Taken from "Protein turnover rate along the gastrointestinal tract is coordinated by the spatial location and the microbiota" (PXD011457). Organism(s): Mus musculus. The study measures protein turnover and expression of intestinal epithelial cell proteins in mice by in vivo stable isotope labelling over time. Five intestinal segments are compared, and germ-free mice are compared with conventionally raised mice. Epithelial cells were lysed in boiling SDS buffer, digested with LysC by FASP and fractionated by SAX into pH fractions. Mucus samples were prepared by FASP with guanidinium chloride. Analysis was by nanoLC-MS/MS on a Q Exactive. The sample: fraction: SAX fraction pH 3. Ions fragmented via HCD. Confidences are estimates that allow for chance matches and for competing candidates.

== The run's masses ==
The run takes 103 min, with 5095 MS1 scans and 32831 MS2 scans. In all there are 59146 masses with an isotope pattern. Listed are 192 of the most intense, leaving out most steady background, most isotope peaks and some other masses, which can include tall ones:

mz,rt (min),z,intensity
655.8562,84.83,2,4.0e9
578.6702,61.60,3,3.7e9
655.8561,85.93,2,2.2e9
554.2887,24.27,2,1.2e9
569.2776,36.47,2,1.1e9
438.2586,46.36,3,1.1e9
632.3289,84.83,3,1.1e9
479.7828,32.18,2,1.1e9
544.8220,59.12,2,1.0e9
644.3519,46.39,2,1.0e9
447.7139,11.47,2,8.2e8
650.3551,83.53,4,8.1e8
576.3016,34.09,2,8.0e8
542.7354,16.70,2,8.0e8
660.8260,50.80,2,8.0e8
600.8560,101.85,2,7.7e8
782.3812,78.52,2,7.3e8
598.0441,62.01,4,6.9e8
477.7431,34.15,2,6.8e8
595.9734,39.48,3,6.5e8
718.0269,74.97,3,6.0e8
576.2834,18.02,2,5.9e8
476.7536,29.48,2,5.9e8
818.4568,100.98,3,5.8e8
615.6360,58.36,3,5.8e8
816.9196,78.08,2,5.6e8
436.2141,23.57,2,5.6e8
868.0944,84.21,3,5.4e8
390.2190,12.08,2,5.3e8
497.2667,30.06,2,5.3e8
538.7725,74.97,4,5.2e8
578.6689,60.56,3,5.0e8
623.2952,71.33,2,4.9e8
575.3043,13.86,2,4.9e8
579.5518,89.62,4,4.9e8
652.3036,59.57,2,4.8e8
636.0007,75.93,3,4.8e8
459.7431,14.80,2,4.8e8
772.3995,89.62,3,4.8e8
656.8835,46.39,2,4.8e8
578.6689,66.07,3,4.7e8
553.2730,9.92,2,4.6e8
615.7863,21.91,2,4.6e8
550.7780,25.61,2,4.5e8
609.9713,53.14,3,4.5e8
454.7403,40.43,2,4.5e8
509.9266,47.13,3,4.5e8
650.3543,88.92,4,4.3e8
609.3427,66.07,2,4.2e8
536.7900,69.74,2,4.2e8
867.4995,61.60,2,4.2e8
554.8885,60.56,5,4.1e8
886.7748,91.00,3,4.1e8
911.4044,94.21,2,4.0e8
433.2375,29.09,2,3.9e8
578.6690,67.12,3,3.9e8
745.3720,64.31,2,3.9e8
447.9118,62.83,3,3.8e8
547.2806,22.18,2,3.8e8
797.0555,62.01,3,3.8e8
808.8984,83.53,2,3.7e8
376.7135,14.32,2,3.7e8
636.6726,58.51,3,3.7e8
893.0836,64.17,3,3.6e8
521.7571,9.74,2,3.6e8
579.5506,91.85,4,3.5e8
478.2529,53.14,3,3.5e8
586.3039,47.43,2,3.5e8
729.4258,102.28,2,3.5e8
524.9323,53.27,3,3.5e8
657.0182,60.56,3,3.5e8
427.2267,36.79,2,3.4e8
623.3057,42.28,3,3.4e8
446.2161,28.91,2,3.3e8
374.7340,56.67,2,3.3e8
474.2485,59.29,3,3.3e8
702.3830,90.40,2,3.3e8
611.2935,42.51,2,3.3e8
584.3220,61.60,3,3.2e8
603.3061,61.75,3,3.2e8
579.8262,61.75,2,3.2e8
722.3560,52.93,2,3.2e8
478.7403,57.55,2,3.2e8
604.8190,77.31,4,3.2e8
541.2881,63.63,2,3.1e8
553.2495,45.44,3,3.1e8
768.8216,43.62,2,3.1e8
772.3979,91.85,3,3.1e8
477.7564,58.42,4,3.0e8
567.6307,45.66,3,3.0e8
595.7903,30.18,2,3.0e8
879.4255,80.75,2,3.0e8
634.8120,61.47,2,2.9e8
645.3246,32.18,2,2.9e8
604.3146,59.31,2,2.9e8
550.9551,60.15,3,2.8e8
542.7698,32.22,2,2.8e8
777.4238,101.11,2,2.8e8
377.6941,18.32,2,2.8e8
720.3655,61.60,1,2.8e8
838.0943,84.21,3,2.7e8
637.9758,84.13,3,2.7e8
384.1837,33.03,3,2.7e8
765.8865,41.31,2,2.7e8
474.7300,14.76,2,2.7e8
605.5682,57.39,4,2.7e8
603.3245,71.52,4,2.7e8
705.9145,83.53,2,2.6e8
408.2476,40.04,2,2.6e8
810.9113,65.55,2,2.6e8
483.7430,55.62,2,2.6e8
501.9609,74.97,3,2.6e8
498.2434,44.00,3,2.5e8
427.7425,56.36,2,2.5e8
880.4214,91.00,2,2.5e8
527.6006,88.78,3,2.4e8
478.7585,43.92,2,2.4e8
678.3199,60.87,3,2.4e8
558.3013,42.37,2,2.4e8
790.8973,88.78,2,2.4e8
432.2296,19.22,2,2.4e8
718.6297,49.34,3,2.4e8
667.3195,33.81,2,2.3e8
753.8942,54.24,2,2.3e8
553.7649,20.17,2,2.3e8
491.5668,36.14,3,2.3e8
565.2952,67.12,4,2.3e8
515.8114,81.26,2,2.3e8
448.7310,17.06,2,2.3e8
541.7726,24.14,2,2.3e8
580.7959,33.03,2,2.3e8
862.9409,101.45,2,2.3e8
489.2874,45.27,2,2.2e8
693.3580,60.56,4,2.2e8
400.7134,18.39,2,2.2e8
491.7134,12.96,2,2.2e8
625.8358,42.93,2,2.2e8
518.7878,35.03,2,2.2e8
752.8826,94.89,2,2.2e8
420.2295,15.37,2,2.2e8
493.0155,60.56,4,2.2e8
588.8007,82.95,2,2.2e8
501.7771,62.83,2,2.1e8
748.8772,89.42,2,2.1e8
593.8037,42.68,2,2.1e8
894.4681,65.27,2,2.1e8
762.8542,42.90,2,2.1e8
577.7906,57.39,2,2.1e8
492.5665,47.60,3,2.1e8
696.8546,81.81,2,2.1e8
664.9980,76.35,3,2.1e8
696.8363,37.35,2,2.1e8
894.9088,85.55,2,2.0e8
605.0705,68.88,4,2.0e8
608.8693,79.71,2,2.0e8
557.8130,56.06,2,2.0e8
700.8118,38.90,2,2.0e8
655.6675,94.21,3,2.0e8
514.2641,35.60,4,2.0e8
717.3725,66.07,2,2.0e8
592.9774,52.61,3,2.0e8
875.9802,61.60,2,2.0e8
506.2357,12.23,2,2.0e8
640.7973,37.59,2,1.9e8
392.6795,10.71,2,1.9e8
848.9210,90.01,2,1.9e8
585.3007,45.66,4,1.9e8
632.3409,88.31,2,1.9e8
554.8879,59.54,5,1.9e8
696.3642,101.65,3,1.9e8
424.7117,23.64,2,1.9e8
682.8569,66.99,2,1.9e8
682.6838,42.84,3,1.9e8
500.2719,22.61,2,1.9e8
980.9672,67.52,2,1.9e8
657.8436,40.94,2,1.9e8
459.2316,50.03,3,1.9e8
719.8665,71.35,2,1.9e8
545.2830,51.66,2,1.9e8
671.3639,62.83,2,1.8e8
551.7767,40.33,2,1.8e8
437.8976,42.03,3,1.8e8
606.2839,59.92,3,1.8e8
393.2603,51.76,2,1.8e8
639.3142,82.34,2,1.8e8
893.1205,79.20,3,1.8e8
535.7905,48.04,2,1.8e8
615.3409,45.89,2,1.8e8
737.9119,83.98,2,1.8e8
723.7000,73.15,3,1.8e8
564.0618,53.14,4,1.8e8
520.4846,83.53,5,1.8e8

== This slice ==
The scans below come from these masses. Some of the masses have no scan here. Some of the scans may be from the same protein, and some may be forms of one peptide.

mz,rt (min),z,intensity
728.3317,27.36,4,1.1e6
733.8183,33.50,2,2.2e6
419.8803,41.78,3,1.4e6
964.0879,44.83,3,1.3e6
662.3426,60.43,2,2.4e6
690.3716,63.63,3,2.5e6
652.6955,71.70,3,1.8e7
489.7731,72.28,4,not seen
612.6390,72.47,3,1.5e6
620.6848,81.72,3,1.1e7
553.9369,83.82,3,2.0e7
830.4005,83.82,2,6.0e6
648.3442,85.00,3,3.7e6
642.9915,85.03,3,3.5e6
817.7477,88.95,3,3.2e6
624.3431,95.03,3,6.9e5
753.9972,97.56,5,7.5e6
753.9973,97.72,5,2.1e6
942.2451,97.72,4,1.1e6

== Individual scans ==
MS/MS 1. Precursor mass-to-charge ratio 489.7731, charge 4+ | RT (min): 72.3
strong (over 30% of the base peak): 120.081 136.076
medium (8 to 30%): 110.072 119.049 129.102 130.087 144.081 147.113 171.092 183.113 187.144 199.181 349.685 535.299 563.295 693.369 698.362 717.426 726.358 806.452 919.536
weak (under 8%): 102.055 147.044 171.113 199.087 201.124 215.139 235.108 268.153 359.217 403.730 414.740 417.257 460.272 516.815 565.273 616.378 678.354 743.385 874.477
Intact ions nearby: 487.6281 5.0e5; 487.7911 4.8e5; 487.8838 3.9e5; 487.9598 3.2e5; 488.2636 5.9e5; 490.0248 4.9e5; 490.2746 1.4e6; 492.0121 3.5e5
Best candidate: YSVRGYPTLLLFRGGEK
ID confidence: 0.90
From: Thioredoxin domain-containing protein 5 (Txndc5, Q91W90)
Fragment matches: 147.113 y1 +K; 693.369 y6; 806.452 y7 +L; 403.730 y7++; 919.536 y8 +L; 460.272 y8++; 516.815 y9++ +L; 563.295 b5; 726.358 b6 +Y; 129.102 y1-H2O; 130.087 y1-NH3; 535.299 a5; 698.362 a6; 187.144 TL-CO internal; 215.139 TL internal; 102.055 imm. E; 120.081 imm. F; 136.076 imm. Y

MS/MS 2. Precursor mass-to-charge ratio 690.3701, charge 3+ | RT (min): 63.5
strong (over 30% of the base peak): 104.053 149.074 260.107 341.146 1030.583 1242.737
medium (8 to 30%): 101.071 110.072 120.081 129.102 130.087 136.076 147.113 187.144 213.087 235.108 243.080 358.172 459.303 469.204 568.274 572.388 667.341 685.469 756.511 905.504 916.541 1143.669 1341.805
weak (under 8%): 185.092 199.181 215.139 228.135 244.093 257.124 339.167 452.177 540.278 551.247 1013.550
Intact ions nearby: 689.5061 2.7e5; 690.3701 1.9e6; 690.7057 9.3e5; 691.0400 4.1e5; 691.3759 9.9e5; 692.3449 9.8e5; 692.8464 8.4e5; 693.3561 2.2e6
Best candidate: MQPDQQVVINC[+57.0215]AIIRGVK
ID confidence: 0.99
From: Vasodilator-stimulated phosphoprotein (Vasp, P70460)
Fragment matches: 147.113 y1 +K; 459.303 y4 +RGV; 572.388 y5 +I; 685.469 y6 +I; 756.511 y7 +A; 916.541 y8 +C[+57.0215]; 1030.583 y9 +N; 1143.669 y10 +I; 1242.737 y11 +V; 1341.805 y12 +V; 905.504 y16++; 260.107 b2 +MQ; 129.102 y1-H2O; 130.087 y1-NH3; 1013.550 y9-NH3; 243.080 b2-NH3; 185.092 PD-CO internal; 213.087 PD internal; 228.135 QV internal; 244.093 DQ internal; 257.124 QQ internal; 341.146 QPD internal; 469.204 QPDQ internal; 568.274 PDQQV internal; 667.341 PDQQVV internal; 101.071 imm. Q; 104.053 imm. M

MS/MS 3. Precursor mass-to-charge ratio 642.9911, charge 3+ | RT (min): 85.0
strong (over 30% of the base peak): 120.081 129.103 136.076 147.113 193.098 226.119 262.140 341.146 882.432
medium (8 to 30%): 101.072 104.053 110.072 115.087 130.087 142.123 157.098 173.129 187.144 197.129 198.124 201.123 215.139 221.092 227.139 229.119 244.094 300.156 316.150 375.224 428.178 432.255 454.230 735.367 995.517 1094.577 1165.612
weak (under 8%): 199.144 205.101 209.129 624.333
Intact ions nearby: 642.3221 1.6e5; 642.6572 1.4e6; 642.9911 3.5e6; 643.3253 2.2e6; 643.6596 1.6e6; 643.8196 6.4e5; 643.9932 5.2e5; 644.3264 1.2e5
Best candidate: GYSPQDIAVLFSTDREK as its M+1 isotope
ID confidence: 0.98
From: Schlafen family member 9 (Slfn9, B1ARD6)
Fragment matches: 147.113 y1 +K; 432.255 y3 +RE; 735.367 y6 +STD; 882.432 y7 +F; 995.517 y8 +L; 1094.577 y9 +V; 1165.612 y10 +A; 221.092 b2 +GY; 129.103 y1-H2O; 130.087 y1-NH3; 316.150 y5-NH3++; 193.098 a2; 198.124 PQ-CO internal; 201.123 DI-CO internal; 226.119 PQ internal; 229.119 DI internal; 244.094 QD internal; 300.156 DIA internal; 341.146 PQD internal; 428.178 SPQD internal; 454.230 PQDI internal; 624.333 PQDIAV internal; 101.072 imm. Q; 120.081 imm. F; 136.076 imm. Y

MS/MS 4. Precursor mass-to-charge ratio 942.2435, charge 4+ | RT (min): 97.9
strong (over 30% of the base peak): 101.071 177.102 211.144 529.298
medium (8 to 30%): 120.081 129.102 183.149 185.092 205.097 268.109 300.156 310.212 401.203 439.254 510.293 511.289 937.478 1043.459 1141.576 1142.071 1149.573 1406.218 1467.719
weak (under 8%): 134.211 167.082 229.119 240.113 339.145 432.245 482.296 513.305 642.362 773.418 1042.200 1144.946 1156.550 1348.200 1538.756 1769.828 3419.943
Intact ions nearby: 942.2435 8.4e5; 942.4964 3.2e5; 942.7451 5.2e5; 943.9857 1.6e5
Best candidate: GFQPLVEALPSISKPHSTSTVRESSLQDMLPPSTK as its M+1 isotope
ID confidence: 0.60
Close rivals: something else 0.40
From: Carbonic anhydrase 4 (Ca4, Q64444), if the peptide is right
Fragment matches: 432.245 y4; 529.298 y5 +P; 773.418 y7 +ML; 1149.573 y21++; 937.478 y26+++; 1144.946 y32+++; 205.097 b2 +GF; 642.362 b6; 129.102 y1-H2O; 511.289 y5-H2O; 1348.200 y25-H2O++; 177.102 a2; 167.082 PS-H2O internal; 183.149 PL-CO internal; 185.092 PS internal; 211.144 PL internal; 229.119 VE internal; 300.156 VEA internal; 310.212 PLV internal; 439.254 PLVE internal; 510.293 PLVEA internal; 513.305 PSISK internal; 101.071 imm. Q; 120.081 imm. F

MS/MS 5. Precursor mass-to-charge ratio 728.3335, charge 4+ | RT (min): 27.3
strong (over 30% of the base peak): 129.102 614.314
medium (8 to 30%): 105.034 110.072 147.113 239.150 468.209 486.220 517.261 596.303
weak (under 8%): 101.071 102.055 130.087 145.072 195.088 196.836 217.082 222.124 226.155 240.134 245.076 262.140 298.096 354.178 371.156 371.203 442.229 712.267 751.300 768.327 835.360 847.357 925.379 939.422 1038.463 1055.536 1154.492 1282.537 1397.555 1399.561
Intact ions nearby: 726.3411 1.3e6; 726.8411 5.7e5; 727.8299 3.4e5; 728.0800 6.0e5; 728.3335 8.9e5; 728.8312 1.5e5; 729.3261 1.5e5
Best candidate: QKNN[+0.9840]GQNLDEDLGHC[+57.0215]EPKTDPPSADK as its M+2 isotope
ID confidence: 0.45
Close rivals: QKNNGQN[+0.9840]LDEDLGHC[+57.0215]EPKTDPPSADK as its M+2 isotope 0.10; something else 0.45
From: GrpE protein homolog 1, mitochondrial (Grpel1, Q99LP6), if the peptide is right
Fragment matches (best match): 147.113 y1 +K; 262.140 y2 +D; 517.261 y5 +PSA; 614.314 y6 +P; 1055.536 y10; 371.203 b3 +QKN; 129.102 y1-H2O; 130.087 y1-NH3; 596.303 y6-H2O; 939.422 y17-H2O++; 239.150 b2-H2O; 240.134 b2-NH3; 354.178 b3-NH3; 768.327 b7-NH3; 101.071 a1; 195.088 GH internal; 217.082 TD internal; 226.155 PK internal; 245.076 DE internal; 298.096 HC[+57.0215] internal; 371.156 PSAD internal; 442.229 PKTD internal; 468.209 PPSAD internal; 102.055 imm. E; 110.072 imm. H

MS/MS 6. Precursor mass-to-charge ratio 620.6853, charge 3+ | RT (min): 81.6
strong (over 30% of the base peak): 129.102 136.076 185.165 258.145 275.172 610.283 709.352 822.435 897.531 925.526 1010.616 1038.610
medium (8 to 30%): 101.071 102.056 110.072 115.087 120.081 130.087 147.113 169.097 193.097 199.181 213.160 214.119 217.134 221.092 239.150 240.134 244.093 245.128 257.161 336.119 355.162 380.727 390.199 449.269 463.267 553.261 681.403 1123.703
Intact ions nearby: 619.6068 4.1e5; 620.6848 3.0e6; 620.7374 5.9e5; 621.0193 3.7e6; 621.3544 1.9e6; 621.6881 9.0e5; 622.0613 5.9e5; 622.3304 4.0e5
Best candidate: VNPRLTPFILVGYDQK
ID confidence: 0.99
From: Carbonic anhydrase 4 (Ca4, Q64444)
Fragment matches: 147.113 y1 +K; 275.172 y2 +Q; 390.199 y3 +D; 553.261 y4 +Y; 610.283 y5 +G; 709.352 y6 +V; 822.435 y7 +L; 214.119 b2 +VN; 681.403 b6; 925.526 b8 +PF; 463.267 b8++; 1038.610 b9 +I; 129.102 y1-H2O; 130.087 y1-NH3; 257.161 y2-H2O; 258.145 y2-NH3; 380.727 b7-H2O++; 897.531 a8; 1010.616 a9; 185.165 LV-CO internal; 193.097 GY-CO internal; 213.160 LV internal; 217.134 PF-CO internal; 221.092 GY internal; 244.093 DQ internal; 245.128 PF internal; 336.119 GYD internal; 101.071 imm. Q; 120.081 imm. F; 136.076 imm. Y

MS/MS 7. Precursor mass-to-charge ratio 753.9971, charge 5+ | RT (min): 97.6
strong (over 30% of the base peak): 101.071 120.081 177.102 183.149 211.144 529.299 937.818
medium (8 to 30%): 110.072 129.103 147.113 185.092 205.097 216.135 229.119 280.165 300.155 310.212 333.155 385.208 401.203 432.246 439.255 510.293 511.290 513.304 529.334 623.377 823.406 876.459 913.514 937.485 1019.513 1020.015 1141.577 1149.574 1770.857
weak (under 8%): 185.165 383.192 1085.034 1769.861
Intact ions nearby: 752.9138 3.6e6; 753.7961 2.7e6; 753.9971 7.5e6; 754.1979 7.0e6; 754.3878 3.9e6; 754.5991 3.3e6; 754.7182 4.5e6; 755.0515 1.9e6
Best candidate: GFQPLVEALPSISKPHSTSTVRESSLQDMLPPSTK as its M+1 isotope
ID confidence: 0.60
Close rivals: something else 0.40
From: Carbonic anhydrase 4 (Ca4, Q64444), if the peptide is right
Fragment matches: 147.113 y1 +K; 432.246 y4 +PST; 529.299 y5 +P; 1149.574 y21++; 937.485 y26+++; 205.097 b2 +GF; 333.155 b3 +Q; 129.103 y1-H2O; 511.290 y5-H2O; 177.102 a2; 183.149 PL-CO internal; 185.092 PS internal; 211.144 PL internal; 216.135 SK internal; 229.119 VE internal; 300.155 VEA internal; 310.212 PLV internal; 383.192 PPST internal; 385.208 PSIS internal; 439.255 PLVE internal; 510.293 PLVEA internal; 513.304 PSISK internal; 623.377 PLVEAL internal; 101.071 imm. Q; 110.072 imm. H; 120.081 imm. F; 937.818 y26+++ 13C

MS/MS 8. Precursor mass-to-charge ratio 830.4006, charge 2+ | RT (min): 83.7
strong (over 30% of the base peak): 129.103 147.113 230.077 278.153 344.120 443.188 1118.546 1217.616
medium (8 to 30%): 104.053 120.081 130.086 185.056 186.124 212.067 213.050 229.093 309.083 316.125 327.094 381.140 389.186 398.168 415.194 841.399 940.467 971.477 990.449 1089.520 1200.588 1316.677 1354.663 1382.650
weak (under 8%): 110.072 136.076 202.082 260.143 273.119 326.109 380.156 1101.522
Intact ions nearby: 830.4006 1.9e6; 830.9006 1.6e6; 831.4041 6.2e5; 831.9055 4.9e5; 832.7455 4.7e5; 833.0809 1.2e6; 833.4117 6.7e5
Best candidate: DNNVVFNRFFEMK
ID confidence: 0.99
From: Mitochondrial import inner membrane translocase subunit TIM44 (Timm44, O35857)
Fragment matches: 147.113 y1 +K; 278.153 y2 +M; 971.477 y7; 1118.546 y8 +F; 1217.616 y9 +V; 1316.677 y10 +V; 230.077 b2 +DN; 344.120 b3 +N; 443.188 b4 +V; 1382.650 b11; 129.103 y1-H2O; 130.086 y1-NH3; 260.143 y2-H2O; 389.186 y3-H2O; 1101.522 y8-NH3; 1200.588 y9-NH3; 212.067 b2-H2O; 213.050 b2-NH3; 326.109 b3-H2O; 327.094 b3-NH3; 1089.520 b9-NH3; 202.082 a2; 316.125 a3; 415.194 a4; 1354.663 a11; 229.093 NN internal; 104.053 imm. M; 120.081 imm. F

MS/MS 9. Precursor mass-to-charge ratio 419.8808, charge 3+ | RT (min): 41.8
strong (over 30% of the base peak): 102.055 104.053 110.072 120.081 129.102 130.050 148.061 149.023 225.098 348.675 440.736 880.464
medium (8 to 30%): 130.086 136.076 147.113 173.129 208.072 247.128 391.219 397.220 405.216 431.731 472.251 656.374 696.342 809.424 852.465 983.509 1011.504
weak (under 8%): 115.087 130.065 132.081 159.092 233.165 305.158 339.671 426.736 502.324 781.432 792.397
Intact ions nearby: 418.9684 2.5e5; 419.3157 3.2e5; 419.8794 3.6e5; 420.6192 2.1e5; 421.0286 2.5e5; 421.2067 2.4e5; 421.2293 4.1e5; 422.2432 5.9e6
Best candidate: SHSLRDLAMVE
ID confidence: 0.99
From: Small subunit processome component 20 homolog (Utp20, Q5XG71)
Fragment matches: 148.061 y1 +E; 247.128 y2 +V; 225.098 b2 +SH; 696.342 b6; 348.675 b6++; 809.424 b7 +L; 405.216 b7++; 880.464 b8 +A; 440.736 b8++; 1011.504 b9 +M; 130.050 y1-H2O; 339.671 b6-H2O++; 792.397 b7-NH3; 431.731 b8-H2O++; 781.432 a7; 852.465 a8; 983.509 a9; 472.251 SLRD internal; 102.055 imm. E; 104.053 imm. M; 110.072 imm. H

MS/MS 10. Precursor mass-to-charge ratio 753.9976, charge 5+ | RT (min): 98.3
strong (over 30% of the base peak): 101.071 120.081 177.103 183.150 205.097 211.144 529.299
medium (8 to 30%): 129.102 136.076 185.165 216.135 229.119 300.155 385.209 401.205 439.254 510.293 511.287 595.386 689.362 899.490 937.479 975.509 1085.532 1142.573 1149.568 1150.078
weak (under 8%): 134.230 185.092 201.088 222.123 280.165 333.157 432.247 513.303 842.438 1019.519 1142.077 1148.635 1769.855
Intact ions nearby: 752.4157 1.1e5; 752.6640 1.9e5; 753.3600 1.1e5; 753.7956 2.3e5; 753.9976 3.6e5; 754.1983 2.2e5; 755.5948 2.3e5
Best candidate: GFQPLVEALPSISKPHSTSTVRESSLQDMLPPSTK as its M+1 isotope
ID confidence: 0.60
Close rivals: something else 0.40
From: Carbonic anhydrase 4 (Ca4, Q64444), if the peptide is right
Fragment matches: 432.247 y4; 529.299 y5 +P; 1149.568 y21++; 937.479 y26+++; 205.097 b2 +GF; 333.157 b3 +Q; 842.438 b8; 129.102 y1-H2O; 511.287 y5-H2O; 177.103 a2; 183.150 PL-CO internal; 185.092 PS internal; 201.088 EA internal; 211.144 PL internal; 216.135 SK internal; 229.119 VE internal; 300.155 VEA internal; 385.209 PSIS internal; 439.254 PLVE internal; 510.293 PLVEA internal; 513.303 PSISK internal; 101.071 imm. Q; 120.081 imm. F; 1150.078 y21++ 13C

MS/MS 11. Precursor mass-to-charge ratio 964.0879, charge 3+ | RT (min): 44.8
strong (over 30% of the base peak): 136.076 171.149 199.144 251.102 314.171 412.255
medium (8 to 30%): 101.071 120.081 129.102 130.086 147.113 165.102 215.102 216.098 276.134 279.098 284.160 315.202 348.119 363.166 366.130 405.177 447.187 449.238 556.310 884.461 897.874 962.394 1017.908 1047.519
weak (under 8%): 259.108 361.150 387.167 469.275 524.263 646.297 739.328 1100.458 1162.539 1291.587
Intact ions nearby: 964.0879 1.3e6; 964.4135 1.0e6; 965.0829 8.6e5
Best candidate: VVDYSQFQESDDADEDYGRDSGPPAK
ID confidence: 0.90
From: Nuclear ubiquitous casein and cyclin-dependent kinase substrate 1 (Nucks1, Q80XU3)
Fragment matches: 147.113 y1 +K; 315.202 y3 +PA; 412.255 y4 +P; 469.275 y5 +G; 556.310 y6 +S; 884.461 y9 +GRD; 1047.519 y10 +Y; 524.263 y10++; 1162.539 y11 +D; 1291.587 y12 +E; 646.297 y12++; 739.328 y14++ +AD; 897.874 y17++ +SDD; 962.394 y18++ +E; 199.144 b2 +VV; 314.171 b3 +D; 129.102 y1-H2O; 130.086 y1-NH3; 1017.908 y19-NH3++; 171.149 a2; 215.102 VD internal; 216.098 SQ internal; 251.102 YS internal; 276.134 QF internal; 279.098 DY internal; 348.119 DYS-H2O internal; 363.166 SQF internal; 366.130 DYS internal; 387.167 FQE-H2O internal; 405.177 FQE internal; 101.071 imm. Q; 120.081 imm. F; 136.076 imm. Y

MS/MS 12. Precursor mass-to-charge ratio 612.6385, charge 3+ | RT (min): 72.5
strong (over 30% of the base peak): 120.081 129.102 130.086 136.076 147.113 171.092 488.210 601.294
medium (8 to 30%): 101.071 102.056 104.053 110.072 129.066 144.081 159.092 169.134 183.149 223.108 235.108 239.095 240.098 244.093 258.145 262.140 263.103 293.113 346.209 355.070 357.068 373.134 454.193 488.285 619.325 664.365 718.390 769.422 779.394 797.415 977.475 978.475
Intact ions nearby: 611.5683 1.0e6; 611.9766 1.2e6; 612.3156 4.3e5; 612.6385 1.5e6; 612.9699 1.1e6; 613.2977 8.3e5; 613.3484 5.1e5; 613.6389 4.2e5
Best candidate: QNLDVYEQQVMAAAQK
ID confidence: 0.90
From: Biotinidase (Btd, Q8CIF4)
Fragment matches: 147.113 y1 +K; 346.209 y3 +AQ; 488.285 y5 +AA; 619.325 y6 +M; 718.390 y7 +V; 129.102 y1-H2O; 130.086 y1-NH3; 258.145 y2-NH3; 454.193 b4-NH3; 101.071 a1; 102.056 imm. E; 104.053 imm. M; 136.076 imm. Y

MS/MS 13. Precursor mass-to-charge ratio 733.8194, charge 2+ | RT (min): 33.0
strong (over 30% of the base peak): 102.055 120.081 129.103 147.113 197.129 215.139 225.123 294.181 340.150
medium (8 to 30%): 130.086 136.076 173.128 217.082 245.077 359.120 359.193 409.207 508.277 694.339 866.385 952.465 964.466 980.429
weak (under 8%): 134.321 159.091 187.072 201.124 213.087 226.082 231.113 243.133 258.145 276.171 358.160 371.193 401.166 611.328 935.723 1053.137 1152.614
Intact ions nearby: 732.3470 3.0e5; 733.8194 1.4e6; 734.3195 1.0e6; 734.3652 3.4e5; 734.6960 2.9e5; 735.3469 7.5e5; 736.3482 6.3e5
Best candidate: ELDENGDGEVDFK
ID confidence: 0.99
From: Protein S100-A1 (S100a1, P56565)
Fragment matches: 147.113 y1 +K; 294.181 y2 +F; 409.207 y3 +D; 508.277 y4 +V; 694.339 y6 +GE; 866.385 y8 +GD; 980.429 y9 +N; 243.133 b2 +EL; 358.160 b3 +D; 129.103 y1-H2O; 130.086 y1-NH3; 276.171 y2-H2O; 225.123 b2-H2O; 340.150 b3-H2O; 102.055 a1; 215.139 a2; 187.072 GE internal; 217.082 DE-CO internal; 245.077 DE internal; 359.120 DEN internal; 401.166 DGEV internal; 120.081 imm. F

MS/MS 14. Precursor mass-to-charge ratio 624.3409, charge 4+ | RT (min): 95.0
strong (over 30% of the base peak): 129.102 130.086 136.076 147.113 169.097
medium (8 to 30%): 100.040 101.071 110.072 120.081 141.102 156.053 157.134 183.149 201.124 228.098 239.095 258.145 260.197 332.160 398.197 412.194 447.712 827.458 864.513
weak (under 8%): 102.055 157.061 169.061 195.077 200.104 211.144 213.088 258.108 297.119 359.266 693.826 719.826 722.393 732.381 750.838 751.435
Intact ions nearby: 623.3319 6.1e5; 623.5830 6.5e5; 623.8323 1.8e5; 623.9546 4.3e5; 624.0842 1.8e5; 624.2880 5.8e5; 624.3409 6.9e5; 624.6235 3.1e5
Best candidate: none found

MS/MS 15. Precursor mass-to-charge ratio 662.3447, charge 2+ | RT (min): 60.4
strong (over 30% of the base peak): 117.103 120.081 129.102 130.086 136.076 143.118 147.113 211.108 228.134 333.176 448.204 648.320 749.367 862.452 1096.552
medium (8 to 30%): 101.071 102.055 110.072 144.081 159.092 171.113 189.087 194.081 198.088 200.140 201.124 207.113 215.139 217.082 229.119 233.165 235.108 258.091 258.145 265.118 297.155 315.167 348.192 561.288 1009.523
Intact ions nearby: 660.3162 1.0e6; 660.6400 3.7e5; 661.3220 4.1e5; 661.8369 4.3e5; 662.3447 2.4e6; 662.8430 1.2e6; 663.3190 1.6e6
Best candidate: VQSFLTSLDGEK
ID confidence: 0.99
From: Protein Noxp20 (Fam114a1, Q9D281)
Fragment matches: 147.113 y1 +K; 333.176 y3 +GE; 448.204 y4 +D; 561.288 y5 +L; 648.320 y6 +S; 749.367 y7 +T; 862.452 y8 +L; 1009.523 y9 +F; 1096.552 y10 +S; 228.134 b2 +VQ; 315.167 b3 +S; 129.102 y1-H2O; 130.086 y1-NH3; 258.145 y2-H2O; 211.108 b2-NH3; 297.155 b3-H2O; 200.140 a2; 189.087 TS internal; 201.124 SL internal; 207.113 SF-CO internal; 215.139 LT internal; 229.119 LD internal; 235.108 SF internal; 348.192 SFL internal; 101.071 imm. Q; 102.055 imm. E; 120.081 imm. F

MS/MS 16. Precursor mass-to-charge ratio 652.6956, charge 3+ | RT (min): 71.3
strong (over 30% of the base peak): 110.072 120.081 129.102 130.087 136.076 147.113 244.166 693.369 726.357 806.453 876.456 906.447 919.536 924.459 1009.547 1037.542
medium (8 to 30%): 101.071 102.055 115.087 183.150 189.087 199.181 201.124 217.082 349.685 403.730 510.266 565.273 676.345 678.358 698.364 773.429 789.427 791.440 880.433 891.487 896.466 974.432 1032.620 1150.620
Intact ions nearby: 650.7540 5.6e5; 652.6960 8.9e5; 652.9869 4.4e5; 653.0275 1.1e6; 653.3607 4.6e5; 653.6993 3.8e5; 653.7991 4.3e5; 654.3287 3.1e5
Same neutral mass as scan 1, in a different charge state. The peaks in common include that scan's b6, y1, y6, y7, y7++ and y8.
Best candidate: YSVRGYPTLLLFRGGEK
ID confidence: 0.90
From: Thioredoxin domain-containing protein 5 (Txndc5, Q91W90)
Fragment matches: 147.113 y1 +K; 693.369 y6; 806.453 y7 +L; 403.730 y7++; 919.536 y8 +L; 1032.620 y9 +L; 726.357 b6; 924.459 b8 +PT; 1037.542 b9 +L; 1150.620 b10 +L; 129.102 y1-H2O; 130.087 y1-NH3; 676.345 y6-NH3; 789.427 y7-NH3; 906.447 b8-H2O; 510.266 b9-H2O++; 698.364 a6; 896.466 a8; 1009.547 a9; 102.055 imm. E; 120.081 imm. F; 136.076 imm. Y

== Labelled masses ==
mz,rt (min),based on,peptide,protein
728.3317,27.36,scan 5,QKNN[+0.9840]GQNLDEDLGHC[+57.0215]EPKTDPPSADK as its M+2 isotope (only a guess),"Grpel1, if the peptide is right"
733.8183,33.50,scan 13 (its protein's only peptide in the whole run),ELDENGDGEVDFK,S100a1 (rests on one peptide)
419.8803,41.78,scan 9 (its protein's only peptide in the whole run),SHSLRDLAMVE,Utp20 (rests on one peptide)
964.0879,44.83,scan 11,VVDYSQFQESDDADEDYGRDSGPPAK,Nucks1
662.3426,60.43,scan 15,VQSFLTSLDGEK,Fam114a1
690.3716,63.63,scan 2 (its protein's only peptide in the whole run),MQPDQQVVINC[+57.0215]AIIRGVK,Vasp (rests on one peptide)
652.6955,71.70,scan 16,YSVRGYPTLLLFRGGEK,Txndc5
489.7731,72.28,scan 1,YSVRGYPTLLLFRGGEK,Txndc5
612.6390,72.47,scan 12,QNLDVYEQQVMAAAQK,Btd
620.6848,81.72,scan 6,VNPRLTPFILVGYDQK,Ca4
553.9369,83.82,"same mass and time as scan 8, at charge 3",DNNVVFNRFFEMK,Timm44
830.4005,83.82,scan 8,DNNVVFNRFFEMK,Timm44
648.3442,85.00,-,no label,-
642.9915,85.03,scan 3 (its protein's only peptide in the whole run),GYSPQDIAVLFSTDREK as its M+1 isotope,Slfn9 (rests on one peptide)
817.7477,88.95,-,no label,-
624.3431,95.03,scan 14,no label,-
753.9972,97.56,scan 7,GFQPLVEALPSISKPHSTSTVRESSLQDMLPPSTK as its M+1 isotope (uncertain),"Ca4, if the peptide is right"
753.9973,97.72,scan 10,GFQPLVEALPSISKPHSTSTVRESSLQDMLPPSTK as its M+1 isotope (uncertain),"Ca4, if the peptide is right"
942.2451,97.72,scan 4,GFQPLVEALPSISKPHSTSTVRESSLQDMLPPSTK as its M+1 isotope (uncertain),"Ca4, if the peptide is right"